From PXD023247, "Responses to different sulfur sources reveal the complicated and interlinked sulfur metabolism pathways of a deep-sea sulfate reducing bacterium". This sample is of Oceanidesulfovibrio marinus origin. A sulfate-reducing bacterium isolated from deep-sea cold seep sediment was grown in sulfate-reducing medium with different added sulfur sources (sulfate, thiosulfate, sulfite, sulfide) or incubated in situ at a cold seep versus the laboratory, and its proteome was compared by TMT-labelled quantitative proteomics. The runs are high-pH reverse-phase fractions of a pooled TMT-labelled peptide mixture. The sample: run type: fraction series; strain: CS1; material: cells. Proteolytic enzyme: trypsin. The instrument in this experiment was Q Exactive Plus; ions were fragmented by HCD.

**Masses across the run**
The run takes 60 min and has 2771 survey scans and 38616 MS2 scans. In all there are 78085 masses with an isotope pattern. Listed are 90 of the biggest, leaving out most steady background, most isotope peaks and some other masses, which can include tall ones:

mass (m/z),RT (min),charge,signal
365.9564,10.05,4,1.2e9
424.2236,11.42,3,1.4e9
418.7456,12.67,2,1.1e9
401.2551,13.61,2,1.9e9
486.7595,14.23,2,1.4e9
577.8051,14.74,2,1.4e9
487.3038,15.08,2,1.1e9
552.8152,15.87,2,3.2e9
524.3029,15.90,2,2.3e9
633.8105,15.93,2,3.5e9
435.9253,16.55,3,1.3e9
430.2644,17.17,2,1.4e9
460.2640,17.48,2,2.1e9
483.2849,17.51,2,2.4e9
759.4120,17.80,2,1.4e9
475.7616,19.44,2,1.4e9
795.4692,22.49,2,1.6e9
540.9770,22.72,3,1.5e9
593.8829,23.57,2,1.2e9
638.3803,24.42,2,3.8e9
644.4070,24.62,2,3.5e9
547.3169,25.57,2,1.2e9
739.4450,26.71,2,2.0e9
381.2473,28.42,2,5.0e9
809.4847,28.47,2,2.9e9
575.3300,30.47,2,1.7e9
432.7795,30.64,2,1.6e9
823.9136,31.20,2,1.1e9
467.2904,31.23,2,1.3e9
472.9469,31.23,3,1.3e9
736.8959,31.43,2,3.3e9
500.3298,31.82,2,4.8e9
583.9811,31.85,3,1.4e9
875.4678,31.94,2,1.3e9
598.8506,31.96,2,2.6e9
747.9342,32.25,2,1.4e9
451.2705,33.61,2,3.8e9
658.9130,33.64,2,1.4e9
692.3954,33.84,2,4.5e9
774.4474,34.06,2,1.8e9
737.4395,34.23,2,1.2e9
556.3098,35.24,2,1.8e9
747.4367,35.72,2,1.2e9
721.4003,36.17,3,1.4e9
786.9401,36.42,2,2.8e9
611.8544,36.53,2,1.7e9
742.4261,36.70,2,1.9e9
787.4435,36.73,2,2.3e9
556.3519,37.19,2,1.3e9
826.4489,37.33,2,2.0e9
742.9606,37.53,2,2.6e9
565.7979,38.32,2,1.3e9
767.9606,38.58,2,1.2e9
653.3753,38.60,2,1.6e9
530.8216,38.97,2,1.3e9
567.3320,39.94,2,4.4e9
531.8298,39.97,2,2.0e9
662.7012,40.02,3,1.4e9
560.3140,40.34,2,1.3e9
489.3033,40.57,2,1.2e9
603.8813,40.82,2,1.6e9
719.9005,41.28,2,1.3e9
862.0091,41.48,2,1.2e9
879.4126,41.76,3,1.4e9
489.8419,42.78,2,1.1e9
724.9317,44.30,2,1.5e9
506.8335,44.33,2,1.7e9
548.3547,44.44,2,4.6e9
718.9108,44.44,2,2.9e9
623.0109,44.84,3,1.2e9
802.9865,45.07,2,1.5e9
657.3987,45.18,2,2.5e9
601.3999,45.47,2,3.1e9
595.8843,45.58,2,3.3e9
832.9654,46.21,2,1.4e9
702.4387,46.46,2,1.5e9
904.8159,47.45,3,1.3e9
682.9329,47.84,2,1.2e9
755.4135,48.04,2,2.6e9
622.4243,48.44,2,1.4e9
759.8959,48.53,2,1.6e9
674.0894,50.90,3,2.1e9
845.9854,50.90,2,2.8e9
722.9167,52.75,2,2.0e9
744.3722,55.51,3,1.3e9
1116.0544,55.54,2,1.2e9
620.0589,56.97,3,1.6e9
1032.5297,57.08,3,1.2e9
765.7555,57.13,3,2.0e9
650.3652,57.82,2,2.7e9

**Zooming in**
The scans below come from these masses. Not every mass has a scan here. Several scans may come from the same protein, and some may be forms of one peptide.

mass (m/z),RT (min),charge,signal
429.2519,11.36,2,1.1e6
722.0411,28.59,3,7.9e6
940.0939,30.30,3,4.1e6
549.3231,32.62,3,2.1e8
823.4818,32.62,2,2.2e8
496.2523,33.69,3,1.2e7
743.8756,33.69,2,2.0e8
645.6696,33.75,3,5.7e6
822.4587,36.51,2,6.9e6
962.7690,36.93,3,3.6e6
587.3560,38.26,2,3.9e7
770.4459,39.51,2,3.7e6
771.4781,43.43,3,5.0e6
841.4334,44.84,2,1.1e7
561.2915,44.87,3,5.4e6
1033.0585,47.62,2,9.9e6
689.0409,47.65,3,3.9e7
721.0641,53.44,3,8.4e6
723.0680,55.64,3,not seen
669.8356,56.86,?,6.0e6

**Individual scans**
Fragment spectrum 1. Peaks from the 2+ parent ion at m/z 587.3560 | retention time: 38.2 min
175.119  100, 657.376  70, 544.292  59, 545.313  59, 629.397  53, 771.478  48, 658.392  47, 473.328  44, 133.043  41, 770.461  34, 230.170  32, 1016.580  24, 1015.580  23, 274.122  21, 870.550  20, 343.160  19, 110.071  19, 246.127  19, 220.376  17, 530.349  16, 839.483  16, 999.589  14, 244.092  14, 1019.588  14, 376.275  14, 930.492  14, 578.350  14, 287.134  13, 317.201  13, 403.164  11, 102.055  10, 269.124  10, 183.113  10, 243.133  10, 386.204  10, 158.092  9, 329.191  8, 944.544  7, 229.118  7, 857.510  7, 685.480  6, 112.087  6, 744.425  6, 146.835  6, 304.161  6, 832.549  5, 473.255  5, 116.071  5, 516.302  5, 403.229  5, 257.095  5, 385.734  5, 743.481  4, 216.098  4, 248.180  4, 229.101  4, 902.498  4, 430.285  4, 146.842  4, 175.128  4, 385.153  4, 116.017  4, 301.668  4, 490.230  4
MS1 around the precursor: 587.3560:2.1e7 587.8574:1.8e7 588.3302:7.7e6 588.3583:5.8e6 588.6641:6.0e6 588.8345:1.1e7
Best candidate: [+229.1629]-SLDLIVER (99%)
From: ABC transporter ATP-binding protein (DQK91_20675, A0A6P1ZA87)
Matched peaks:
175.119  100 "y1", 657.376  70 "?", 544.292  59 "?", 545.313  59 "b3", 629.397  53 "y5", 771.478  48 "b5", 658.392  47 "b4", 473.328  44 "?", 133.043  41 "?", 770.461  34 "?", 230.170  32 "tag ion", 1016.580  24 "?", 1015.580  23 "?", 274.122  21 "?", 870.550  20 "b6", 343.160  19 "?", 110.071  19 "?", 246.127  19 "?", 220.376  17 "?", 530.349  16 "?", 839.483  16 "?", 999.589  14 "b7", 244.092  14 "?", 1019.588  14 "?", 376.275  14 "?", 930.492  14 "?", 578.350  14 "precursor-H2O 2+", 287.134  13 "y2-NH3", 317.201  13 "b1", 403.164  11 "?", 102.055  10 "imm E", 269.124  10 "?", 183.113  10 "?", 243.133  10 "?", 386.204  10 "y3-NH3", 158.092  9 "y1-NH3", 329.191  8 "?", 944.544  7 "?", 229.118  7 "int(LD)", 857.510  7 "y7", 685.480  6 "?", 112.087  6 "imm R-NH3", 744.425  6 "y6", 146.835  6 "?", 304.161  6 "y2", 832.549  5 "?", 473.255  5 "?", 116.071  5 "?", 516.302  5 "?", 403.229  5 "y3", 257.095  5 "?", 385.734  5 "?", 743.481  4 "a5", 216.098  4 "?", 248.180  4 "?", 229.101  4 "?", 902.498  4 "?", 430.285  4 "b2", 146.842  4 "?", 175.128  4 "?", 385.153  4 "?", 116.017  4 "?", 301.668  4 "?", 490.230  4 "?"

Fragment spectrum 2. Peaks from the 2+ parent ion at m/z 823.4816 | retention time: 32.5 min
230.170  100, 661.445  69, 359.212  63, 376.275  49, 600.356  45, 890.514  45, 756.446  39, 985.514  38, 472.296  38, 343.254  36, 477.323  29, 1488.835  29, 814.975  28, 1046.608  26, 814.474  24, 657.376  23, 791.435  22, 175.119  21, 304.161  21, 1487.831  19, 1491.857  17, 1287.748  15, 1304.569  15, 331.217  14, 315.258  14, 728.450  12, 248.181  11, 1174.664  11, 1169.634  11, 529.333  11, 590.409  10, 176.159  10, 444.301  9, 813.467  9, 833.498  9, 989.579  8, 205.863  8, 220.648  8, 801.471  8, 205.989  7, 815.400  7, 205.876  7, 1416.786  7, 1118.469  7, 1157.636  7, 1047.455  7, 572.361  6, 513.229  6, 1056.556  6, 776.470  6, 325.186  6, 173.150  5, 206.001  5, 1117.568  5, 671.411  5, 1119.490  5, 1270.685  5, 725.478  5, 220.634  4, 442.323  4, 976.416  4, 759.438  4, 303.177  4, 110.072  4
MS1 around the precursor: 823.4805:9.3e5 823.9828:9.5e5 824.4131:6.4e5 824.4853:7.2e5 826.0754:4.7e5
Best candidate: [+229.1629]-ELQGVGGDALTK[+229.1629] (99%)
From: Heterodisulfide reductase subunit E (DQK91_00245, A0A6P1ZPE2)
Matched peaks:
230.170  100 "tag ion", 661.445  69 "y4", 359.212  63 "b1", 376.275  49 "y1", 600.356  45 "b3", 890.514  45 "y7", 756.446  39 "b5", 985.514  38 "b8", 472.296  38 "b2", 343.254  36 "?", 477.323  29 "y2", 1488.835  29 "?", 814.975  28 "precursor-H2O 2+ iso1", 1046.608  26 "y9", 814.474  24 "precursor-H2O 2+", 657.376  23 "b4", 791.435  22 "?", 175.119  21 "?", 304.161  21 "?", 1487.831  19 "?", 1491.857  17 "?", 1287.748  15 "y11", 1304.569  15 "?", 331.217  14 "a1", 315.258  14 "?", 728.450  12 "a5", 248.181  11 "?", 1174.664  11 "y10", 1169.634  11 "b10", 529.333  11 "?", 590.409  10 "y3", 176.159  10 "?", 444.301  9 "a2", 813.467  9 "b6", 833.498  9 "y6", 989.579  8 "y8", 205.863  8 "?", 220.648  8 "?", 801.471  8 "?", 205.989  7 "?", 815.400  7 "?", 205.876  7 "?", 1416.786  7 "?", 1118.469  7 "?", 1157.636  7 "y10-NH3", 1047.455  7 "?", 572.361  6 "a3", 513.229  6 "?", 1056.556  6 "b9", 776.470  6 "y5", 325.186  6 "?", 173.150  5 "?", 206.001  5 "?", 1117.568  5 "?", 671.411  5 "?", 1119.490  5 "?", 1270.685  5 "b11", 725.478  5 "?", 220.634  4 "?", 442.323  4 "?", 976.416  4 "?", 759.438  4 "y5-NH3", 303.177  4 "?", 110.072  4 "?"

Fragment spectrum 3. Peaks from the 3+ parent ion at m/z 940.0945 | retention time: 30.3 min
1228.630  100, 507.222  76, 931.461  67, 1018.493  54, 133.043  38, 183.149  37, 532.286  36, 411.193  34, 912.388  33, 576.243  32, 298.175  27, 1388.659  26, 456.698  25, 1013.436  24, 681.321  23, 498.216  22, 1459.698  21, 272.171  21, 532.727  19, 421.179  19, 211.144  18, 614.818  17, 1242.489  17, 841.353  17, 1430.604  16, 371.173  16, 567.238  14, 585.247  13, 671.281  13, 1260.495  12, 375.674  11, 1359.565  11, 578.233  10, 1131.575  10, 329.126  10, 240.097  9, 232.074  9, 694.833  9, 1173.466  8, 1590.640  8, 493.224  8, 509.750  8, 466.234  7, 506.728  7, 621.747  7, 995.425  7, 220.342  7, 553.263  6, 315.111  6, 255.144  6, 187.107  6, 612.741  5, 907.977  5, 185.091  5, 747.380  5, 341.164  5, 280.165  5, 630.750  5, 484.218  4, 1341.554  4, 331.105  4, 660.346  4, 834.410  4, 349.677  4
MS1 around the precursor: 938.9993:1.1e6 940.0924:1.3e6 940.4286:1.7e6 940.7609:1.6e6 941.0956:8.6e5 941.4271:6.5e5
Best candidate: [+229.1629]-C[+57.0215]YQC[+57.0215]ATC[+57.0215]SVAC[+57.0215]PISPSSQPYPR (99%)
From: Heterodisulfide reductase subunit E (DQK91_00245, A0A6P1ZPE2)
Matched peaks:
1228.630  100 "y11", 507.222  76 "?", 931.461  67 "y8", 1018.493  54 "y9", 133.043  38 "imm C(cam)", 183.149  37 "int(PI-CO)", 532.286  36 "y4", 411.193  34 "?", 912.388  33 "b5", 576.243  32 "?", 298.175  27 "int(PIS)", 1388.659  26 "y12", 456.698  25 "?", 1013.436  24 "b6", 681.321  23 "b3", 498.216  22 "?", 1459.698  21 "y13", 272.171  21 "y2", 532.727  19 "?", 421.179  19 "?", 211.144  18 "int(PI)", 614.818  17 "y11 2+", 1242.489  17 "b8-H2O", 841.353  17 "b4", 1430.604  16 "b10", 371.173  16 "int(C[+57.0215]PI)", 567.238  14 "?", 585.247  13 "?", 671.281  13 "?", 1260.495  12 "b8", 375.674  11 "?", 1359.565  11 "b9", 578.233  10 "?", 1131.575  10 "y10", 329.126  10 "int(AC[+57.0215]P)", 240.097  9 "?", 232.074  9 "int(C[+57.0215]A)", 694.833  9 "y12 2+", 1173.466  8 "b7", 1590.640  8 "b11", 493.224  8 "?", 509.750  8 "y9 2+", 466.234  7 "y8 2+", 506.728  7 "?", 621.747  7 "?", 995.425  7 "b6-H2O", 220.342  7 "?", 553.263  6 "b2", 315.111  6 "?", 255.144  6 "y2-NH3", 187.107  6 "int(SV)", 612.741  5 "?", 907.977  5 "?", 185.091  5 "int(SP)", 747.380  5 "y6", 341.164  5 "?", 280.165  5 "int(PIS-H2O)", 630.750  5 "?", 484.218  4 "?", 1341.554  4 "b9-H2O", 331.105  4 "?", 660.346  4 "y5", 834.410  4 "y7", 349.677  4 "?"

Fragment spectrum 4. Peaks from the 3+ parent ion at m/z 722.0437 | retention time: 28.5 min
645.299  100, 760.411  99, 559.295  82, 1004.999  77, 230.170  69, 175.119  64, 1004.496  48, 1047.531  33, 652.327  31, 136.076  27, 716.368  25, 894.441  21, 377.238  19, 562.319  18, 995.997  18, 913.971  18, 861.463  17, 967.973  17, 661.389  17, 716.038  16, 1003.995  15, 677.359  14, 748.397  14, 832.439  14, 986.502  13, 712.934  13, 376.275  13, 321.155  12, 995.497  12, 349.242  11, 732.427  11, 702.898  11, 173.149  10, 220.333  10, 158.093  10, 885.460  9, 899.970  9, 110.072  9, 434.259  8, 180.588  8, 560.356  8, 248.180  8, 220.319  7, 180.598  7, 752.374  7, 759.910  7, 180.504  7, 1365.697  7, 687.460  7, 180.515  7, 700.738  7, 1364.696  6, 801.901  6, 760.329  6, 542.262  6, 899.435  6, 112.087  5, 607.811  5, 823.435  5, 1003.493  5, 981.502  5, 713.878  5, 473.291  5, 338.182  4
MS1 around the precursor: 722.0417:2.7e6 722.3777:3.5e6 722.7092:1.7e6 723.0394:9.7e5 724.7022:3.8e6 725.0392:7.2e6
Best candidate: [+229.1629]-FGQVAEADK[+229.1629]DGSYYR (99%)
From: Winged helix-turn-helix domain-containing protein (E8L03_01885, A0ABX6NAY9)
Matched peaks:
645.299  100 "y5", 760.411  99 "b10 2+", 559.295  82 "y7 2+", 1004.999  77 "?", 230.170  69 "tag ion", 175.119  64 "y1", 1004.496  48 "?", 1047.531  33 "b8", 652.327  31 "y9 2+", 136.076  27 "imm Y", 716.368  25 "precursor-NH3 3+", 894.441  21 "y14 2+", 377.238  19 "b1", 562.319  18 "b3", 995.997  18 "b14 2+ iso1", 913.971  18 "b13 2+", 861.463  17 "b6", 967.973  17 "?", 661.389  17 "b4", 716.038  16 "precursor-H2O 3+", 1003.995  15 "?", 677.359  14 "?", 748.397  14 "?", 832.439  14 "b12 2+", 986.502  13 "b14-H2O 2+", 712.934  13 "?", 376.275  13 "?", 321.155  12 "y2-NH3", 995.497  12 "b14 2+", 349.242  11 "a1", 732.427  11 "b5", 702.898  11 "b9 2+", 173.149  10 "?", 220.333  10 "?", 158.093  10 "y1-NH3", 885.460  9 "?", 899.970  9 "?", 110.072  9 "?", 434.259  8 "b2", 180.588  8 "?", 560.356  8 "?", 248.180  8 "?", 220.319  7 "?", 180.598  7 "?", 752.374  7 "y11 2+", 759.910  7 "?", 180.504  7 "?", 1365.697  7 "?", 687.460  7 "?", 180.515  7 "?", 700.738  7 "?", 1364.696  6 "?", 801.901  6 "y12 2+", 760.329  6 "y6", 542.262  6 "?", 899.435  6 "?", 112.087  5 "imm R-NH3", 607.811  5 "?", 823.435  5 "b12-H2O 2+", 1003.493  5 "?", 981.502  5 "?", 713.878  5 "?", 473.291  5 "int(DK[+229.1629])", 338.182  4 "y2"

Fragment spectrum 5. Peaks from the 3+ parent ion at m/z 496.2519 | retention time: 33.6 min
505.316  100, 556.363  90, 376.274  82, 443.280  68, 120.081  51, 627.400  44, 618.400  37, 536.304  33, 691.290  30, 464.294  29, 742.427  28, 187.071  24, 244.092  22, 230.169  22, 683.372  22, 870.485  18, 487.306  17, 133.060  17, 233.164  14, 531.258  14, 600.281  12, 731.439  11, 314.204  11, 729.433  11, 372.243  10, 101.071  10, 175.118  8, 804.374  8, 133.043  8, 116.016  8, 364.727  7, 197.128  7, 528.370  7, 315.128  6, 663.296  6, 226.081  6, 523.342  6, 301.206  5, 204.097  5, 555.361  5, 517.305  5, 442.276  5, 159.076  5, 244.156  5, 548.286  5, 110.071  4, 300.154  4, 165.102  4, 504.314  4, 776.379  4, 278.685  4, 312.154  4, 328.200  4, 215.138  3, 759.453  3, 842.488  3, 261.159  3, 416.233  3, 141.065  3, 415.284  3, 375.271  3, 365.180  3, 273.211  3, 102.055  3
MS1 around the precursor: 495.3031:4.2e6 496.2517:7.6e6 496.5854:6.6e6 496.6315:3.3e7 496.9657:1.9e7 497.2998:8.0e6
Best candidate: [+229.1629]-DADC[+57.0215]IFC[+57.0215]K[+229.1629] (98%)
From: HIT family protein (DQK91_03775, A0A6P1ZLZ5)
Matched peaks:
505.316  100 "?", 556.363  90 "?", 376.274  82 "y1", 443.280  68 "?", 120.081  51 "imm F", 627.400  44 "?", 618.400  37 "?", 536.304  33 "y2", 691.290  30 "b4", 464.294  29 "?", 742.427  28 "?", 187.071  24 "?", 244.092  22 "?", 230.169  22 "tag ion", 683.372  22 "y3", 870.485  18 "?", 487.306  17 "?", 133.060  17 "?", 233.164  14 "?", 531.258  14 "b3", 600.281  12 "?", 731.439  11 "?", 314.204  11 "?", 729.433  11 "?", 372.243  10 "?", 101.071  10 "?", 175.118  8 "?", 804.374  8 "b5", 133.043  8 "imm C(cam)", 116.016  8 "?", 364.727  7 "?", 197.128  7 "?", 528.370  7 "?", 315.128  6 "?", 663.296  6 "a4", 226.081  6 "?", 523.342  6 "?", 301.206  5 "?", 204.097  5 "?", 555.361  5 "?", 517.305  5 "?", 442.276  5 "?", 159.076  5 "?", 244.156  5 "?", 548.286  5 "?", 110.071  4 "?", 300.154  4 "?", 165.102  4 "?", 504.314  4 "?", 776.379  4 "a5", 278.685  4 "?", 312.154  4 "?", 328.200  4 "?", 215.138  3 "?", 759.453  3 "?", 842.488  3 "?", 261.159  3 "?", 416.233  3 "b2", 141.065  3 "?", 415.284  3 "?", 375.271  3 "?", 365.180  3 "?", 273.211  3 "?", 102.055  3 "?"
Likely interfering peptide: [+229.1629]-AAAIADQLEK[+229.1629]/3 at m/z 496.63, with b2 at 372.243 | b3 at 443.280 | y2 at 505.316 | b4 at 556.363 | y3 at 618.400 | b5 at 627.400 | b6 at 742.427 | b7 at 870.485

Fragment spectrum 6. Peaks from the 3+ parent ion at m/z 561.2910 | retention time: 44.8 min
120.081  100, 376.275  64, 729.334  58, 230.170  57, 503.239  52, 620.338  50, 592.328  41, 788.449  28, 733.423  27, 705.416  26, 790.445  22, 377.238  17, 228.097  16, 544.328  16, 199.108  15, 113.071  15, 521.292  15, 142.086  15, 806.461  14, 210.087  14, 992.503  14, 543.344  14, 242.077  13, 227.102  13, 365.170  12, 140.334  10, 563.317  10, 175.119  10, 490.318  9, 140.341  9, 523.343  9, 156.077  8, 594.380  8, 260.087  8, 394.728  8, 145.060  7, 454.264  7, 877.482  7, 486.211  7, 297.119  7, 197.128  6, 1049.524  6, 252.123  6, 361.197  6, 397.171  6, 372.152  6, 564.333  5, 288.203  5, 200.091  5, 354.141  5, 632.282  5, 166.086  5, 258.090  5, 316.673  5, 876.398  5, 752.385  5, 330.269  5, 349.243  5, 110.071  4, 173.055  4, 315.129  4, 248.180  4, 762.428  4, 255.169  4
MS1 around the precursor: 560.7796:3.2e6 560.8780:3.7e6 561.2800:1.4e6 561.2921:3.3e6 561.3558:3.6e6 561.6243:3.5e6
Best candidate: [+229.1629]-GSFALTFPEPC[+57.0215]AR (99%)
From: Chemotaxis protein CheX (DQK91_02295, A0A6P1ZLX0)
Matched peaks:
120.081  100 "imm F", 376.275  64 "?", 729.334  58 "y6", 230.170  57 "tag ion", 503.239  52 "y4", 620.338  50 "?", 592.328  41 "b4", 788.449  28 "b6-H2O", 733.423  27 "?", 705.416  26 "b5", 790.445  22 "?", 377.238  17 "?", 228.097  16 "?", 544.328  16 "?", 199.108  15 "?", 113.071  15 "?", 521.292  15 "b3", 142.086  15 "?", 806.461  14 "b6", 210.087  14 "?", 992.503  14 "?", 543.344  14 "?", 242.077  13 "?", 227.102  13 "?", 365.170  12 "y6 2+", 140.334  10 "?", 563.317  10 "?", 175.119  10 "y1", 490.318  9 "?", 140.341  9 "?", 523.343  9 "?", 156.077  8 "?", 594.380  8 "?", 260.087  8 "?", 394.728  8 "?", 145.060  7 "?", 454.264  7 "?", 877.482  7 "?", 486.211  7 "y4-NH3", 297.119  7 "?", 197.128  6 "?", 1049.524  6 "?", 252.123  6 "y4 2+", 361.197  6 "?", 397.171  6 "?", 372.152  6 "?", 564.333  5 "a4", 288.203  5 "?", 200.091  5 "?", 354.141  5 "?", 632.282  5 "y5", 166.086  5 "?", 258.090  5 "?", 316.673  5 "?", 876.398  5 "y7", 752.385  5 "?", 330.269  5 "?", 349.243  5 "?", 110.071  4 "?", 173.055  4 "?", 315.129  4 "?", 248.180  4 "?", 762.428  4 "?", 255.169  4 "?"

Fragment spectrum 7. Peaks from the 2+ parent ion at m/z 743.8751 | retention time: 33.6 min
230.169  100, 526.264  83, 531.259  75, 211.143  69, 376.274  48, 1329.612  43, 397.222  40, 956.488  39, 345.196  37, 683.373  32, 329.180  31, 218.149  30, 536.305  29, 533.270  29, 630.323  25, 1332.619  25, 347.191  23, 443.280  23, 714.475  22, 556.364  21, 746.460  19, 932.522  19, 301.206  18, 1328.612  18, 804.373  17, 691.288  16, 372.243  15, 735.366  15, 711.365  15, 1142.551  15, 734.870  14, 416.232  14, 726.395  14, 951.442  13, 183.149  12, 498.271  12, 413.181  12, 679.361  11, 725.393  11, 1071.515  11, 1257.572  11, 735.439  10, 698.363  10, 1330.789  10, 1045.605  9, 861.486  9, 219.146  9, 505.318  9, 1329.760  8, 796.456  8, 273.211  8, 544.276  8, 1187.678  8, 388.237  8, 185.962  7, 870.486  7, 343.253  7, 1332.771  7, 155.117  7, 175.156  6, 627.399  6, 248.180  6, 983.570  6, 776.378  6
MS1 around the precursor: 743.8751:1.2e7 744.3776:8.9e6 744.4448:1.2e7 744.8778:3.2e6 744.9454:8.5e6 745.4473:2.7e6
Same neutral mass as scan 5, at another charge and at about the same time. Shared peaks include that scan's b2, b3, b4, b5, y1, y2 and y3.
Best candidate: [+229.1629]-DADC[+57.0215]IFC[+57.0215]K[+229.1629] (99%)
From: HIT family protein (DQK91_03775, A0A6P1ZLZ5)
Matched peaks:
230.169  100 "tag ion", 526.264  83 "?", 531.259  75 "b3", 211.143  69 "?", 376.274  48 "y1", 1329.612  43 "?", 397.222  40 "?", 956.488  39 "y5", 345.196  37 "b1", 683.373  32 "y3", 329.180  31 "?", 218.149  30 "?", 536.305  29 "y2", 533.270  29 "?", 630.323  25 "?", 1332.619  25 "?", 347.191  23 "?", 443.280  23 "?", 714.475  22 "?", 556.364  21 "?", 746.460  19 "?", 932.522  19 "?", 301.206  18 "?", 1328.612  18 "?", 804.373  17 "b5", 691.288  16 "b4", 372.243  15 "?", 735.366  15 "precursor-NH3 2+", 711.365  15 "?", 1142.551  15 "y7", 734.870  14 "precursor-H2O 2+", 416.232  14 "b2", 726.395  14 "?", 951.442  13 "b6", 183.149  12 "?", 498.271  12 "?", 413.181  12 "?", 679.361  11 "?", 725.393  11 "?", 1071.515  11 "y6", 1257.572  11 "?", 735.439  10 "?", 698.363  10 "?", 1330.789  10 "?", 1045.605  9 "?", 861.486  9 "?", 219.146  9 "?", 505.318  9 "?", 1329.760  8 "?", 796.456  8 "y4", 273.211  8 "?", 544.276  8 "?", 1187.678  8 "?", 388.237  8 "a2", 185.962  7 "?", 870.486  7 "?", 343.253  7 "?", 1332.771  7 "?", 155.117  7 "?", 175.156  6 "?", 627.399  6 "?", 248.180  6 "?", 983.570  6 "?", 776.378  6 "a5"
Likely interfering peptide: [+229.1629]-AAAIADQLEK[+229.1629]/2 at m/z 744.44, with b2 at 372.243 | b3 at 443.280 | y2 at 505.318 | b4 at 556.364 | b5 at 627.399 | y4 at 746.460 | y5 at 861.486 | b7 at 870.486 | y6 at 932.522 | b8 at 983.570 | y7 at 1045.605 | y9 at 1187.678

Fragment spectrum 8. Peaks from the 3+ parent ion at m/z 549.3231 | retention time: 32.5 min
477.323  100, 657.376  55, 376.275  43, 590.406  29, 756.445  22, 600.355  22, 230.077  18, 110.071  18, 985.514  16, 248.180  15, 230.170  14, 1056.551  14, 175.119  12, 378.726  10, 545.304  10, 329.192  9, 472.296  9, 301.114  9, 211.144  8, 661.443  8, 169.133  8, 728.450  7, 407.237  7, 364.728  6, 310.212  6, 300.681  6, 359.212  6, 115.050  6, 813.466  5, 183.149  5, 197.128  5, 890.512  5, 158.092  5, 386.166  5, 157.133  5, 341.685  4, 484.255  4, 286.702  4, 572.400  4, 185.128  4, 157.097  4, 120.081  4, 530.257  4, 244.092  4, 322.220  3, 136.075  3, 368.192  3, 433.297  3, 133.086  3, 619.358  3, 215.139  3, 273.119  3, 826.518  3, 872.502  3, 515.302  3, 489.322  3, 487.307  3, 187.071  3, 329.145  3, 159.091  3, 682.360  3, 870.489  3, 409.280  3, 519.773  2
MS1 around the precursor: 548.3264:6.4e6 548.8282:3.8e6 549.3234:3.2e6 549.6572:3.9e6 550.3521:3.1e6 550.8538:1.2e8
Same neutral mass as scan 2, at another charge and at about the same time. Shared peaks include that scan's b6, b8, b9, y1, y2, y3, y4 and y7.
Best candidate: [+229.1629]-ELQGVGGDALTK[+229.1629] (99%)
From: Heterodisulfide reductase subunit E (DQK91_00245, A0A6P1ZPE2)
Matched peaks:
477.323  100 "y2", 657.376  55 "b4", 376.275  43 "y1", 590.406  29 "y3", 756.445  22 "b5", 600.355  22 "b3", 230.077  18 "int(GGD)", 110.071  18 "?", 985.514  16 "b8", 248.180  15 "?", 230.170  14 "tag ion", 1056.551  14 "b9", 175.119  12 "?", 378.726  10 "?", 545.304  10 "?", 329.192  9 "?", 472.296  9 "b2", 301.114  9 "int(GGDA)", 211.144  8 "?", 661.443  8 "y4", 169.133  8 "?", 728.450  7 "a5", 407.237  7 "?", 364.728  6 "?", 310.212  6 "?", 300.681  6 "?", 359.212  6 "b1", 115.050  6 "int(GG)", 813.466  5 "b6", 183.149  5 "?", 197.128  5 "int(LT-H2O)", 890.512  5 "y7", 158.092  5 "?", 386.166  5 "?", 157.133  5 "int(AL-CO)", 341.685  4 "?", 484.255  4 "?", 286.702  4 "y3-H2O 2+", 572.400  4 "y3-H2O", 185.128  4 "int(AL)", 157.097  4 "int(GV)", 120.081  4 "?", 530.257  4 "?", 244.092  4 "int(GDA)", 322.220  3 "y4-H2O 2+", 136.075  3 "?", 368.192  3 "?", 433.297  3 "?", 133.086  3 "?", 619.358  3 "?", 215.139  3 "int(LT)", 273.119  3 "?", 826.518  3 "?", 872.502  3 "y7-H2O", 515.302  3 "?", 489.322  3 "?", 487.307  3 "?", 187.071  3 "int(DA)", 329.145  3 "int(VGGD)", 159.091  3 "?", 682.360  3 "?", 870.489  3 "b7", 409.280  3 "?", 519.773  2 "?"

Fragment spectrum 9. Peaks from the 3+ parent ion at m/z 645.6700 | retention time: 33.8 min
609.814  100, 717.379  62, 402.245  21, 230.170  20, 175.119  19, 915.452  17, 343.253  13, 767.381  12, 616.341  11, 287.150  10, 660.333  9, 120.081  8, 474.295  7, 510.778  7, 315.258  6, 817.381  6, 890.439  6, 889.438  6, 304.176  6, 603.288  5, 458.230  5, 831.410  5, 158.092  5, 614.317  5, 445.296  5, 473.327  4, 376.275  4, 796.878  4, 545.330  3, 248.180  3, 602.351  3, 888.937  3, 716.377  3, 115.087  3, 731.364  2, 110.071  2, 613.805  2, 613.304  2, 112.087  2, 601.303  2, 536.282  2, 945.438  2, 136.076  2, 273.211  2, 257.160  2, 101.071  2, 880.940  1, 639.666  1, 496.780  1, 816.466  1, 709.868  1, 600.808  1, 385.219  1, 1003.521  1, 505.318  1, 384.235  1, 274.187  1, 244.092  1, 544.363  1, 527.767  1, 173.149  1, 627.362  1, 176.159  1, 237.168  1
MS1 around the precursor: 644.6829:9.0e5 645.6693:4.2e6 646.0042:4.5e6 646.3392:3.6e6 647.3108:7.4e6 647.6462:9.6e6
Best candidate: [+229.1629]-IMAGDFRPSDVDQVR (99%)
From: Aminoglycoside phosphotransferase family protein (E8L03_17850, A0ABX6NJ33)
Matched peaks:
609.814  100 "y10 2+", 717.379  62 "b5", 402.245  21 "y3", 230.170  20 "tag ion", 175.119  19 "y1", 915.452  17 "y8", 343.253  13 "b1", 767.381  12 "b12 2+", 616.341  11 "y5", 287.150  10 "?", 660.333  9 "b10 2+", 120.081  8 "imm F", 474.295  7 "b2", 510.778  7 "b7 2+", 315.258  6 "a1", 817.381  6 "?", 890.439  6 "?", 889.438  6 "?", 304.176  6 "int(FR)", 603.288  5 "?", 458.230  5 "y8 2+", 831.410  5 "b13 2+", 158.092  5 "y1-NH3", 614.317  5 "?", 445.296  5 "?", 473.327  4 "?", 376.275  4 "?", 796.878  4 "y14 2+", 545.330  3 "b3", 248.180  3 "?", 602.351  3 "b4", 888.937  3 "?", 716.377  3 "?", 115.087  3 "?", 731.364  2 "y6", 110.071  2 "?", 613.805  2 "?", 613.304  2 "?", 112.087  2 "imm R-NH3", 601.303  2 "y10-NH3 2+", 536.282  2 "y9 2+", 945.438  2 "?", 136.076  2 "?", 273.211  2 "?", 257.160  2 "y2-NH3", 101.071  2 "imm Q", 880.940  1 "b14 2+", 639.666  1 "precursor-H2O 3+", 496.780  1 "?", 816.466  1 "?", 709.868  1 "b11 2+", 600.808  1 "y10-H2O 2+", 385.219  1 "y3-NH3", 1003.521  1 "b7-NH3", 505.318  1 "?", 384.235  1 "y3-H2O", 274.187  1 "y2", 244.092  1 "int(DQ)", 544.363  1 "?", 527.767  1 "y9-NH3 2+", 173.149  1 "?", 627.362  1 "?", 176.159  1 "?", 237.168  1 "?"

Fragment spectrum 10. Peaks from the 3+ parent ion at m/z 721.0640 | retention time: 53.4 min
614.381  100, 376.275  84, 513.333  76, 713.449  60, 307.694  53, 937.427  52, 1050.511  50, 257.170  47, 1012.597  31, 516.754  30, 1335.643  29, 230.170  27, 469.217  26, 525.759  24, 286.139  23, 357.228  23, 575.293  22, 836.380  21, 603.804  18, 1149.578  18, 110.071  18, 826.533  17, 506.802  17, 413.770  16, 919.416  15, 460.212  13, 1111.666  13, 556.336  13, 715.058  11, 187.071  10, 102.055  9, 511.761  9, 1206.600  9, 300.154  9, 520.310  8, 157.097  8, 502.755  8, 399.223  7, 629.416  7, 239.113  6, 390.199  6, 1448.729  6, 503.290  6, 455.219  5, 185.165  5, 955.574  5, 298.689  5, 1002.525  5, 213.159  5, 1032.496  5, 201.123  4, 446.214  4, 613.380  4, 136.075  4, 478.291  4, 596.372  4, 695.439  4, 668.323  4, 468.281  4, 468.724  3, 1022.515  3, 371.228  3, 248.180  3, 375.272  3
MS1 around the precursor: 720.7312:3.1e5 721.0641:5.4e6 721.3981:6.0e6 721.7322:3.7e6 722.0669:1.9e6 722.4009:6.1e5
Best candidate: [+229.1629]-C[+57.0215]LW[+31.9898]DTIVGEIVTHK[+229.1629] (90%)
From: Heterodisulfide reductase subunit E (DQK91_00245, A0A6P1ZPE2)
Matched peaks:
614.381  100 "y3", 376.275  84 "y1", 513.333  76 "y2", 713.449  60 "y4", 307.694  53 "y3 2+", 937.427  52 "b5", 1050.511  50 "b6", 257.170  47 "y2 2+", 1012.597  31 "y7", 516.754  30 "?", 1335.643  29 "b9", 230.170  27 "tag ion", 469.217  26 "?", 525.759  24 "?", 286.139  23 "int(VGE)", 357.228  23 "y4 2+", 575.293  22 "?", 836.380  21 "b4", 603.804  18 "?", 1149.578  18 "b7", 110.071  18 "imm H", 826.533  17 "y5", 506.802  17 "y7 2+", 413.770  16 "y5 2+", 919.416  15 "b5-H2O", 460.212  13 "?", 1111.666  13 "y8", 556.336  13 "y8 2+", 715.058  11 "precursor-H2O 3+", 187.071  10 "int(GE)", 102.055  9 "imm E", 511.761  9 "?", 1206.600  9 "b8", 300.154  9 "int(GEI)", 520.310  8 "?", 157.097  8 "int(VG)", 502.755  8 "?", 399.223  7 "int(IVGE)", 629.416  7 "?", 239.113  6 "int(TH)", 390.199  6 "b1", 1448.729  6 "b10", 503.290  6 "?", 455.219  5 "?", 185.165  5 "int(IV-CO)", 955.574  5 "y6", 298.689  5 "y3-H2O 2+", 1002.525  5 "?", 213.159  5 "int(IV)", 1032.496  5 "b6-H2O", 201.123  4 "int(VT)", 446.214  4 "?", 613.380  4 "?", 136.075  4 "?", 478.291  4 "y6 2+", 596.372  4 "y3-H2O", 695.439  4 "y4-H2O", 668.323  4 "?", 468.281  4 "?", 468.724  3 "?", 1022.515  3 "a6", 371.228  3 "int(TIVG)", 248.180  3 "?", 375.272  3 "?"

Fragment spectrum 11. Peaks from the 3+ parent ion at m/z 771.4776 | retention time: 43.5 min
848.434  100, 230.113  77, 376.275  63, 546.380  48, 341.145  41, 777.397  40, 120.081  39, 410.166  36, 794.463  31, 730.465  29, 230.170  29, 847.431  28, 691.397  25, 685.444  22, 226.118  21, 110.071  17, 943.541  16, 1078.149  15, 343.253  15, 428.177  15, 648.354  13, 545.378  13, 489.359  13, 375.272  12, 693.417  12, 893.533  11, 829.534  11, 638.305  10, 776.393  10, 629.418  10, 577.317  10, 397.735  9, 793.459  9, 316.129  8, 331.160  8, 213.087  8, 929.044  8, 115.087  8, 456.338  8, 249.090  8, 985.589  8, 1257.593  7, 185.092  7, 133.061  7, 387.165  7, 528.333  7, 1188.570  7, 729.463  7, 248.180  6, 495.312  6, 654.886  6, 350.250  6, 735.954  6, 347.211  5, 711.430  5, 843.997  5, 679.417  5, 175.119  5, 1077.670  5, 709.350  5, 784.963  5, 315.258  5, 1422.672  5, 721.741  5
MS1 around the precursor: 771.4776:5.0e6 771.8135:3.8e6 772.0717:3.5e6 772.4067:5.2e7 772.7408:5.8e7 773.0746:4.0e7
Best candidate: [+229.1629]-LLGISEIGK[+229.1629]PGEQGVK[+229.1629] (90%)
From: Aminoglycoside phosphotransferase family protein (E8L03_17850, A0ABX6NJ33)
Matched peaks:
848.434  100 "?", 230.113  77 "?", 376.275  63 "y1", 546.380  48 "?", 341.145  41 "?", 777.397  40 "?", 120.081  39 "?", 410.166  36 "?", 794.463  31 "?", 730.465  29 "?", 230.170  29 "tag ion", 847.431  28 "?", 691.397  25 "?", 685.444  22 "b9 2+", 226.118  21 "?", 110.071  17 "?", 943.541  16 "y7", 1078.149  15 "?", 343.253  15 "b1", 428.177  15 "?", 648.354  13 "?", 545.378  13 "?", 489.359  13 "?", 375.272  12 "?", 693.417  12 "?", 893.533  11 "?", 829.534  11 "?", 638.305  10 "?", 776.393  10 "?", 629.418  10 "?", 577.317  10 "?", 397.735  9 "?", 793.459  9 "?", 316.129  8 "?", 331.160  8 "?", 213.087  8 "?", 929.044  8 "y14 2+", 115.087  8 "?", 456.338  8 "b2", 249.090  8 "?", 985.589  8 "y15 2+", 1257.593  7 "?", 185.092  7 "?", 133.061  7 "?", 387.165  7 "?", 528.333  7 "?", 1188.570  7 "?", 729.463  7 "?", 248.180  6 "?", 495.312  6 "?", 654.886  6 "?", 350.250  6 "?", 735.954  6 "y10 2+", 347.211  5 "?", 711.430  5 "?", 843.997  5 "y12 2+", 679.417  5 "y9 2+", 175.119  5 "?", 1077.670  5 "?", 709.350  5 "?", 784.963  5 "?", 315.258  5 "a1", 1422.672  5 "?", 721.741  5 "?"
Likely interfering peptide: [+229.1629]-EAFAEAPQDSFVTM[+15.9949]GIK[+229.1629]/3 at m/z 772.41, with y2 at 489.359 | y3 at 546.380 | b3 at 577.317 | b4 at 648.354 | y4 at 693.417 | b5 at 777.397 | y5 at 794.463 | b6 at 848.434 | y6 at 893.533 | b9 at 1188.570 | b11 at 1422.672

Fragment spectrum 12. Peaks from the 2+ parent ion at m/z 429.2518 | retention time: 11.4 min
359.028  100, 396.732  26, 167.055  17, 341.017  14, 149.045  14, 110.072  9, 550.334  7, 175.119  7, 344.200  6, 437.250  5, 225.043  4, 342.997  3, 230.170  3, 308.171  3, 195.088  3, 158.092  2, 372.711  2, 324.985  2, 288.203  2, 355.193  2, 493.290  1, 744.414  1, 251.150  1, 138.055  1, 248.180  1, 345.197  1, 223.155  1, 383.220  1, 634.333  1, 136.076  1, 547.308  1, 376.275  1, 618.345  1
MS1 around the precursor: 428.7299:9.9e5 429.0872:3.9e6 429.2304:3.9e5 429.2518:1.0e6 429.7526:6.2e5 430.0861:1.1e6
Best candidate: LGHLVYR (99%)
From: Heterodisulfide reductase subunit E (DQK91_00245, A0A6P1ZPE2)
Matched peaks:
359.028  100 "?", 396.732  26 "?", 167.055  17 "?", 341.017  14 "?", 149.045  14 "?", 110.072  9 "imm H", 550.334  7 "y4", 175.119  7 "y1", 344.200  6 "y5 2+", 437.250  5 "y3", 225.043  4 "?", 342.997  3 "?", 230.170  3 "?", 308.171  3 "b3", 195.088  3 "?", 158.092  2 "y1-NH3", 372.711  2 "y6 2+", 324.985  2 "?", 288.203  2 "?", 355.193  2 "?", 493.290  1 "?", 744.414  1 "y6", 251.150  1 "?", 138.055  1 "?", 248.180  1 "?", 345.197  1 "?", 223.155  1 "?", 383.220  1 "?", 634.333  1 "?", 136.076  1 "imm Y", 547.308  1 "?", 376.275  1 "?", 618.345  1 "?"

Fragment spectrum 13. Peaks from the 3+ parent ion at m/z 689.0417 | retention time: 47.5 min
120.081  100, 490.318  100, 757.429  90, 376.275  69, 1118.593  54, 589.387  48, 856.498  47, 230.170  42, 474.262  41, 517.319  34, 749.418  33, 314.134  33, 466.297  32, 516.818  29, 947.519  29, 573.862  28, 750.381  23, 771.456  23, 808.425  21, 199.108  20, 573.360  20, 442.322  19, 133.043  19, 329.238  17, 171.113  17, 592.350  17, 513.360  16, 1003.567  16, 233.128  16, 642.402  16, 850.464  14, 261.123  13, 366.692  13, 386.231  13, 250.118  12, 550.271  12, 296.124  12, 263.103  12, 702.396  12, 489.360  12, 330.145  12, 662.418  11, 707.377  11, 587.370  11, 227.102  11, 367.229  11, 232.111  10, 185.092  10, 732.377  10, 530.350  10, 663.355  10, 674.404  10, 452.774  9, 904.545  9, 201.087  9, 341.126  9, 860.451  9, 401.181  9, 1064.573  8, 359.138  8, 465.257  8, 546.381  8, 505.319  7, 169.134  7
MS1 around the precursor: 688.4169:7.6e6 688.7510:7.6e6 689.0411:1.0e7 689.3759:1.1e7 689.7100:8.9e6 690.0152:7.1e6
Best candidate: [+229.1629]-VLAEDVFDPTC[+57.0215]VNK[+229.1629] (99%)
From: Aminoglycoside phosphotransferase family protein (E8L03_17850, A0ABX6NJ33)
Matched peaks:
120.081  100 "imm F", 490.318  100 "y2", 757.429  90 "b5", 376.275  69 "y1", 1118.593  54 "b8", 589.387  48 "y3", 856.498  47 "b6", 230.170  42 "tag ion", 474.262  41 "y6 2+", 517.319  34 "?", 749.418  33 "y4", 314.134  33 "int(DPT)", 466.297  32 "?", 516.818  29 "?", 947.519  29 "y6", 573.862  28 "?", 750.381  23 "?", 771.456  23 "?", 808.425  21 "?", 199.108  20 "int(PT)", 573.360  20 "?", 442.322  19 "b2", 133.043  19 "imm C(cam)", 329.238  17 "b1", 171.113  17 "int(PT-CO)", 592.350  17 "?", 513.360  16 "b3", 1003.567  16 "b7", 233.128  16 "?", 642.402  16 "b4", 850.464  14 "y5", 261.123  13 "?", 366.692  13 "?", 386.231  13 "?", 250.118  12 "?", 550.271  12 "?", 296.124  12 "int(DPT-H2O)", 263.103  12 "int(FD)", 702.396  12 "?", 489.360  12 "?", 330.145  12 "?", 662.418  11 "?", 707.377  11 "?", 587.370  11 "?", 227.102  11 "?", 367.229  11 "?", 232.111  10 "?", 185.092  10 "?", 732.377  10 "?", 530.350  10 "?", 663.355  10 "?", 674.404  10 "?", 452.774  9 "?", 904.545  9 "?", 201.087  9 "int(AE)", 341.126  9 "int(PTC[+57.0215]-H2O)", 860.451  9 "?", 401.181  9 "?", 1064.573  8 "?", 359.138  8 "int(PTC[+57.0215])", 465.257  8 "y6-H2O 2+", 546.381  8 "?", 505.319  7 "?", 169.134  7 "?"

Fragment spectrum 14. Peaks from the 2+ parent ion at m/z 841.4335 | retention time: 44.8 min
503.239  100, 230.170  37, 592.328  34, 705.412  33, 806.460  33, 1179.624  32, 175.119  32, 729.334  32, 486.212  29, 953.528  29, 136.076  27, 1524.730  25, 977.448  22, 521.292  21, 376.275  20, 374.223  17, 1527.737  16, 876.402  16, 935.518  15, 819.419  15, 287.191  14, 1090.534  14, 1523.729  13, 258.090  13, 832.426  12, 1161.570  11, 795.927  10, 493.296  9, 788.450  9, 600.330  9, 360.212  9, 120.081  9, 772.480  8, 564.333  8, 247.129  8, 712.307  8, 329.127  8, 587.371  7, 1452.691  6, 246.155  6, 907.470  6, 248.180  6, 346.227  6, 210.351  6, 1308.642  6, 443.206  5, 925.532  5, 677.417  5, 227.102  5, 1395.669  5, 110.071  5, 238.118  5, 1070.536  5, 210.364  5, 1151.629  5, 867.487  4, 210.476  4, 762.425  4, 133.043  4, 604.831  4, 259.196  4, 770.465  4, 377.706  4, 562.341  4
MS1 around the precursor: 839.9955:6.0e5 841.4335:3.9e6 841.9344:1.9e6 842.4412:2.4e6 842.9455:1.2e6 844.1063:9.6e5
Same neutral mass as scan 6, in a different charge state and at about the same time. The peaks in common include that scan's b3, b4, b5, b6, y1, y4, y6 and y7.
Best candidate: [+229.1629]-GSFALTFPEPC[+57.0215]AR (99%)
From: Chemotaxis protein CheX (DQK91_02295, A0A6P1ZLX0)
Matched peaks:
503.239  100 "y4", 230.170  37 "tag ion", 592.328  34 "b4", 705.412  33 "b5", 806.460  33 "b6", 1179.624  32 "b9", 175.119  32 "y1", 729.334  32 "y6", 486.212  29 "y4-NH3", 953.528  29 "b7", 136.076  27 "?", 1524.730  25 "?", 977.448  22 "y8", 521.292  21 "b3", 376.275  20 "?", 374.223  17 "b2", 1527.737  16 "?", 876.402  16 "y7", 935.518  15 "b7-H2O", 819.419  15 "?", 287.191  14 "b1", 1090.534  14 "y9", 1523.729  13 "?", 258.090  13 "int(PC[+57.0215])", 832.426  12 "precursor-H2O 2+", 1161.570  11 "y10", 795.927  10 "?", 493.296  9 "a3", 788.450  9 "b6-H2O", 600.330  9 "?", 360.212  9 "?", 120.081  9 "imm F", 772.480  8 "?", 564.333  8 "a4", 247.129  8 "?", 712.307  8 "y6-NH3", 329.127  8 "int(PC[+57.0215]A)", 587.371  7 "?", 1452.691  6 "?", 246.155  6 "y2", 907.470  6 "?", 248.180  6 "?", 346.227  6 "a2", 210.351  6 "?", 1308.642  6 "y11", 443.206  5 "?", 925.532  5 "a7", 677.417  5 "a5", 227.102  5 "int(PE)", 1395.669  5 "y12", 110.071  5 "?", 238.118  5 "?", 1070.536  5 "?", 210.364  5 "?", 1151.629  5 "a9", 867.487  4 "?", 210.476  4 "?", 762.425  4 "?", 133.043  4 "imm C(cam)", 604.831  4 "?", 259.196  4 "a1", 770.465  4 "?", 377.706  4 "?", 562.341  4 "?"

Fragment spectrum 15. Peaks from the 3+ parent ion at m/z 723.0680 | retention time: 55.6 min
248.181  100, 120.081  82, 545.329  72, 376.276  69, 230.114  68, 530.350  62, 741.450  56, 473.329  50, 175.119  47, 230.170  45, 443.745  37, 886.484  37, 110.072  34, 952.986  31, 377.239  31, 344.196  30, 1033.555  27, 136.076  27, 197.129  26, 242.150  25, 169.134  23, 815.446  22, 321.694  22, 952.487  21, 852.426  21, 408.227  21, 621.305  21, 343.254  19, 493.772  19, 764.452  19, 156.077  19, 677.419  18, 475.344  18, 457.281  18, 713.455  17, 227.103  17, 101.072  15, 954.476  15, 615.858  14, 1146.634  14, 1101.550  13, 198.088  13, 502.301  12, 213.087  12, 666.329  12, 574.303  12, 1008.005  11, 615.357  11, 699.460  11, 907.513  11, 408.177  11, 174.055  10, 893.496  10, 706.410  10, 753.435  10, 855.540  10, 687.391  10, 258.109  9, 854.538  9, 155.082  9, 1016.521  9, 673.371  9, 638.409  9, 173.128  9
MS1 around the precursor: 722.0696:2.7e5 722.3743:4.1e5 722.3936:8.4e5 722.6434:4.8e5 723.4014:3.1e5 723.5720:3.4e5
Best candidate: [+229.1629]-TN[+0.9840]QLQAFLQESFGPK[+229.1629] (85%) or [+229.1629]-TNQ[+0.9840]LQAFLQESFGPK[+229.1629] (10%)
From: Aminoglycoside phosphotransferase family protein (E8L03_17850, A0ABX6NJ33)
Matched peaks (best match):
248.181  100 "?", 120.081  82 "imm F", 545.329  72 "?", 376.276  69 "y1", 230.114  68 "?", 530.350  62 "y3", 741.450  56 "?", 473.329  50 "y2", 175.119  47 "?", 230.170  45 "tag ion", 443.745  37 "?", 886.484  37 "b6", 110.072  34 "?", 952.986  31 "?", 377.239  31 "?", 344.196  30 "?", 1033.555  27 "b7", 136.076  27 "?", 197.129  26 "?", 242.150  25 "?", 169.134  23 "?", 815.446  22 "b5", 321.694  22 "?", 952.487  21 "?", 852.426  21 "?", 408.227  21 "?", 621.305  21 "?", 343.254  19 "?", 493.772  19 "?", 764.452  19 "y5", 156.077  19 "?", 677.419  18 "y4", 475.344  18 "?", 457.281  18 "?", 713.455  17 "?", 227.103  17 "?", 101.072  15 "imm Q", 954.476  15 "?", 615.858  14 "?", 1146.634  14 "b8", 1101.550  13 "?", 198.088  13 "?", 502.301  12 "?", 213.087  12 "?", 666.329  12 "?", 574.303  12 "b3", 1008.005  11 "?", 615.357  11 "?", 699.460  11 "?", 907.513  11 "?", 408.177  11 "?", 174.055  10 "?", 893.496  10 "y6", 706.410  10 "?", 753.435  10 "?", 855.540  10 "?", 687.391  10 "b4", 258.109  9 "?", 854.538  9 "?", 155.082  9 "?", 1016.521  9 "b7-NH3", 673.371  9 "?", 638.409  9 "?", 173.128  9 "?"

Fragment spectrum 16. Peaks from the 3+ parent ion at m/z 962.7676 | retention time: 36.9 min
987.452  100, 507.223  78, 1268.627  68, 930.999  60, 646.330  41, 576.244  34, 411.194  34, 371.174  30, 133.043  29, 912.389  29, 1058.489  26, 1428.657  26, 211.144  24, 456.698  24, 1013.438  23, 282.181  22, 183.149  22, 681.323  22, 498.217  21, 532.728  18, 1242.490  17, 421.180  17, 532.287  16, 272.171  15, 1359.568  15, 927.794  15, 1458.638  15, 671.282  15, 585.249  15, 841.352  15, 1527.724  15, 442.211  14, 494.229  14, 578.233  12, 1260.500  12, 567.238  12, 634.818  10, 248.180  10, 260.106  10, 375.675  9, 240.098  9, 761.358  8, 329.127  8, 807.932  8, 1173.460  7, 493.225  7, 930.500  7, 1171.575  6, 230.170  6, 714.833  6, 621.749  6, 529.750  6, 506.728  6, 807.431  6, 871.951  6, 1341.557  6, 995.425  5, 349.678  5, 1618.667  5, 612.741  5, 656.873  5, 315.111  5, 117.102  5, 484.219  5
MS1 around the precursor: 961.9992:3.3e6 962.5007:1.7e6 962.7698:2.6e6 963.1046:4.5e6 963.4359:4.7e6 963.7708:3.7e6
Best candidate: [+229.1629]-C[+57.0215]YQC[+57.0215]ATC[+57.0215]SVVC[+57.0215]PLAPEDNPYPR (99%)
From: a variant or close relative of Heterodisulfide reductase subunit E (DQK91_00245, A0A6P1ZPE2)
Matched peaks:
987.452  100 "y8", 507.223  78 "?", 1268.627  68 "y11", 930.999  60 "?", 646.330  41 "y5", 576.244  34 "?", 411.194  34 "?", 371.174  30 "int(C[+57.0215]PL)", 133.043  29 "imm C(cam)", 912.389  29 "b5", 1058.489  26 "y9", 1428.657  26 "y12", 211.144  24 "int(PL)", 456.698  24 "?", 1013.438  23 "b6", 282.181  22 "int(PLA)", 183.149  22 "int(PL-CO)", 681.323  22 "b3", 498.217  21 "?", 532.728  18 "?", 1242.490  17 "b8-H2O", 421.180  17 "?", 532.287  16 "y4", 272.171  15 "y2", 1359.568  15 "b9", 927.794  15 "?", 1458.638  15 "b10", 671.282  15 "?", 585.249  15 "?", 841.352  15 "b4", 1527.724  15 "y13", 442.211  14 "int(C[+57.0215]PLA)", 494.229  14 "y8 2+", 578.233  12 "?", 1260.500  12 "b8", 567.238  12 "?", 634.818  10 "y11 2+", 248.180  10 "?", 260.106  10 "int(VC[+57.0215])", 375.675  9 "?", 240.098  9 "?", 761.358  8 "y6", 329.127  8 "?", 807.932  8 "?", 1173.460  7 "b7", 493.225  7 "?", 930.500  7 "?", 1171.575  6 "y10", 230.170  6 "tag ion", 714.833  6 "y12 2+", 621.749  6 "?", 529.750  6 "y9 2+", 506.728  6 "?", 807.431  6 "?", 871.951  6 "?", 1341.557  6 "b9-H2O", 995.425  5 "b6-H2O", 349.678  5 "?", 1618.667  5 "b11", 612.741  5 "?", 656.873  5 "?", 315.111  5 "?", 117.102  5 "?", 484.219  5 "?"

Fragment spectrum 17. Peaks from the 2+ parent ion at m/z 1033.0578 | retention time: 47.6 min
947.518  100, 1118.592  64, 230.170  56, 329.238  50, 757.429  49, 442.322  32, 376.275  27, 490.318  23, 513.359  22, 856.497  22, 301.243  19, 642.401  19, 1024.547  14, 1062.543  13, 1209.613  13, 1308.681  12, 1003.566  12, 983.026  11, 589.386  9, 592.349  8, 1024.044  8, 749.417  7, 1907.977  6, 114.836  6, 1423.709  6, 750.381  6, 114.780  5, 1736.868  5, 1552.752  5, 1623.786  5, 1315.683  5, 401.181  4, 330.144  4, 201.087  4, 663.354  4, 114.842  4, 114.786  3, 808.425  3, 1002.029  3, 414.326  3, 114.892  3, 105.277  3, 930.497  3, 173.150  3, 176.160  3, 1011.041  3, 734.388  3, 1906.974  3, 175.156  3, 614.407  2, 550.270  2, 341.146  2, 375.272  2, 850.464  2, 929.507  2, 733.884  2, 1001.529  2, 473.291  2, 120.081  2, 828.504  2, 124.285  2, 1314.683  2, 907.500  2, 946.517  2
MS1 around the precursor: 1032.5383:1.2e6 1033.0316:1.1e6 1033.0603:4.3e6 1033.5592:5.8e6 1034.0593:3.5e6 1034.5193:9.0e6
The same neutral mass as scan 13, in a different charge state and at about the same time. Recurring here: that scan's b7, b8, y1, y2, y3, y4, y5 and y6.
Best candidate: [+229.1629]-VLAEDVFDPTC[+57.0215]VNK[+229.1629] (99%)
From: Aminoglycoside phosphotransferase family protein (E8L03_17850, A0ABX6NJ33)
Matched peaks:
947.518  100 "y6", 1118.592  64 "b8", 230.170  56 "tag ion", 329.238  50 "b1", 757.429  49 "b5", 442.322  32 "b2", 376.275  27 "y1", 490.318  23 "y2", 513.359  22 "b3", 856.497  22 "b6", 301.243  19 "a1", 642.401  19 "b4", 1024.547  14 "precursor-NH3 2+", 1062.543  13 "y7", 1209.613  13 "y8", 1308.681  12 "y9", 1003.566  12 "b7", 983.026  11 "?", 589.386  9 "y3", 592.349  8 "?", 1024.044  8 "precursor-H2O 2+", 749.417  7 "y4", 1907.977  6 "?", 114.836  6 "?", 1423.709  6 "y10", 750.381  6 "?", 114.780  5 "?", 1736.868  5 "y13", 1552.752  5 "y11", 1623.786  5 "y12", 1315.683  5 "?", 401.181  4 "?", 330.144  4 "?", 201.087  4 "int(AE)", 663.354  4 "?", 114.842  4 "?", 114.786  3 "?", 808.425  3 "?", 1002.029  3 "?", 414.326  3 "a2", 114.892  3 "?", 105.277  3 "?", 930.497  3 "y6-NH3", 173.150  3 "?", 176.160  3 "?", 1011.041  3 "?", 734.388  3 "?", 1906.974  3 "?", 175.156  3 "?", 614.407  2 "a4", 550.270  2 "?", 341.146  2 "?", 375.272  2 "?", 850.464  2 "y5", 929.507  2 "y6-H2O", 733.884  2 "?", 1001.529  2 "?", 473.291  2 "y2-NH3", 120.081  2 "imm F", 828.504  2 "a6", 124.285  2 "?", 1314.683  2 "?", 907.500  2 "?", 946.517  2 "?"

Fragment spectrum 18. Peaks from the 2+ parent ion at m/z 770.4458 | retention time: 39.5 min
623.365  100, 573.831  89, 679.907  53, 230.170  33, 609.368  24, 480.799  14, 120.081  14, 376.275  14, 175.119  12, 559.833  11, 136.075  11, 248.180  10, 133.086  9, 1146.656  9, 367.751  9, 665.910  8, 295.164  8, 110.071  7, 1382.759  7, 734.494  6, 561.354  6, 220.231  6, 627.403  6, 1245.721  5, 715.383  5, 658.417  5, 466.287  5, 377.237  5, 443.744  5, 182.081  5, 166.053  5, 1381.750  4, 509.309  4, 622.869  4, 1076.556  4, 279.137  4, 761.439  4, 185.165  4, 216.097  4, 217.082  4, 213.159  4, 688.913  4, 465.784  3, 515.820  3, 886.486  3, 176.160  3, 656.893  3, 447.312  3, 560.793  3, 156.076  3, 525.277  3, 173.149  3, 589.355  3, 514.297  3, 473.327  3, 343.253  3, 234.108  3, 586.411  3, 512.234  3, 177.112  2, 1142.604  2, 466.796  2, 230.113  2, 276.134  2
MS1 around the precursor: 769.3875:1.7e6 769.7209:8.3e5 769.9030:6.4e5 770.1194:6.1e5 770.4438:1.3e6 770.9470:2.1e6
Best candidate: [+229.1629]-FK[+229.1629]PEGEVIY (99%)
From: Heterodisulfide reductase subunit E (DQK91_00245, A0A6P1ZPE2)
Matched peaks:
623.365  100 "b7 2+", 573.831  89 "b6 2+", 679.907  53 "b8 2+", 230.170  33 "tag ion", 609.368  24 "?", 480.799  14 "b4 2+", 120.081  14 "imm F", 376.275  14 "?", 175.119  12 "?", 559.833  11 "?", 136.075  11 "imm Y", 248.180  10 "?", 133.086  9 "?", 1146.656  9 "b6", 367.751  9 "?", 665.910  8 "?", 295.164  8 "y2", 110.071  7 "?", 1382.759  7 "?", 734.494  6 "b2", 561.354  6 "?", 220.231  6 "?", 627.403  6 "?", 1245.721  5 "b7", 715.383  5 "?", 658.417  5 "?", 466.287  5 "?", 377.237  5 "b1", 443.744  5 "?", 182.081  5 "y1", 166.053  5 "?", 1381.750  4 "?", 509.309  4 "b5 2+", 622.869  4 "?", 1076.556  4 "?", 279.137  4 "?", 761.439  4 "precursor-H2O 2+", 185.165  4 "int(VI-CO)", 216.097  4 "?", 217.082  4 "?", 213.159  4 "int(VI)", 688.913  4 "?", 465.784  3 "?", 515.820  3 "?", 886.486  3 "?", 176.160  3 "?", 656.893  3 "?", 447.312  3 "?", 560.793  3 "?", 156.076  3 "?", 525.277  3 "?", 173.149  3 "?", 589.355  3 "?", 514.297  3 "?", 473.327  3 "?", 343.253  3 "?", 234.108  3 "?", 586.411  3 "?", 512.234  3 "int(PEGEV)", 177.112  2 "?", 1142.604  2 "?", 466.796  2 "?", 230.113  2 "?", 276.134  2 "?"

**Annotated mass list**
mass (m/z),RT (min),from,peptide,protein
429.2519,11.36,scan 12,LGHLVYR,Heterodisulfide reductase subunit E (A0A6P1ZPE2)
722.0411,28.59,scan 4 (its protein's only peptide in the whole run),[+229.1629]-FGQVAEADK[+229.1629]DGSYYR,Winged helix-turn-helix domain-containing protein (A0ABX6NAY9) (rests on one peptide)
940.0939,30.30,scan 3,[+229.1629]-C[+57.0215]YQC[+57.0215]ATC[+57.0215]SVAC[+57.0215]PISPSSQPYPR,Heterodisulfide reductase subunit E (A0A6P1ZPE2)
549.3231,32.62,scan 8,[+229.1629]-ELQGVGGDALTK[+229.1629],Heterodisulfide reductase subunit E (A0A6P1ZPE2)
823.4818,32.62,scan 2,[+229.1629]-ELQGVGGDALTK[+229.1629],Heterodisulfide reductase subunit E (A0A6P1ZPE2)
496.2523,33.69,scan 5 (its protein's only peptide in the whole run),[+229.1629]-DADC[+57.0215]IFC[+57.0215]K[+229.1629],HIT family protein (A0A6P1ZLZ5) (rests on one peptide)
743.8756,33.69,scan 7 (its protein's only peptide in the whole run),[+229.1629]-DADC[+57.0215]IFC[+57.0215]K[+229.1629],HIT family protein (A0A6P1ZLZ5) (rests on one peptide)
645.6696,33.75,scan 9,[+229.1629]-IMAGDFRPSDVDQVR,Aminoglycoside phosphotransferase family protein (A0ABX6NJ33)
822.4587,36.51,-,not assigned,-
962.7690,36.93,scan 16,[+229.1629]-C[+57.0215]YQC[+57.0215]ATC[+57.0215]SVVC[+57.0215]PLAPEDNPYPR,a variant or close relative of Heterodisulfide reductase subunit E (A0A6P1ZPE2)
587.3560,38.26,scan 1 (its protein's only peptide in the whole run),[+229.1629]-SLDLIVER,ABC transporter ATP-binding protein (A0A6P1ZA87) (rests on one peptide)
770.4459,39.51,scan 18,[+229.1629]-FK[+229.1629]PEGEVIY,Heterodisulfide reductase subunit E (A0A6P1ZPE2)
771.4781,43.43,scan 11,[+229.1629]-LLGISEIGK[+229.1629]PGEQGVK[+229.1629],Aminoglycoside phosphotransferase family protein (A0ABX6NJ33)
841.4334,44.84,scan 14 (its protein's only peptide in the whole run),[+229.1629]-GSFALTFPEPC[+57.0215]AR,Chemotaxis protein CheX (A0A6P1ZLX0) (rests on one peptide)
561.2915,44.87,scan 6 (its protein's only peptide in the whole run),[+229.1629]-GSFALTFPEPC[+57.0215]AR,Chemotaxis protein CheX (A0A6P1ZLX0) (rests on one peptide)
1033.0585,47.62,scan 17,[+229.1629]-VLAEDVFDPTC[+57.0215]VNK[+229.1629],Aminoglycoside phosphotransferase family protein (A0ABX6NJ33)
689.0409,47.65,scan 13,[+229.1629]-VLAEDVFDPTC[+57.0215]VNK[+229.1629],Aminoglycoside phosphotransferase family protein (A0ABX6NJ33)
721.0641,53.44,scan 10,[+229.1629]-C[+57.0215]LW[+31.9898]DTIVGEIVTHK[+229.1629],Heterodisulfide reductase subunit E (A0A6P1ZPE2)
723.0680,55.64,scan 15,[+229.1629]-TN[+0.9840]QLQAFLQESFGPK[+229.1629] (site uncertain),Aminoglycoside phosphotransferase family protein (A0ABX6NJ33)
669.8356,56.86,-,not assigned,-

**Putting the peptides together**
- Scans 2, 3, 8, 10, 12, 16 and 18: 6 peptides of Heterodisulfide reductase subunit E (DQK91_00245, A0A6P1ZPE2) or of its close relatives.
- Scans 9, 11, 13, 15 and 17: 4 peptides of Aminoglycoside phosphotransferase family protein (E8L03_17850, A0ABX6NJ33). These scans cover residues 6-20, 23-38, 137-151 and 352-365 of its 371 residues.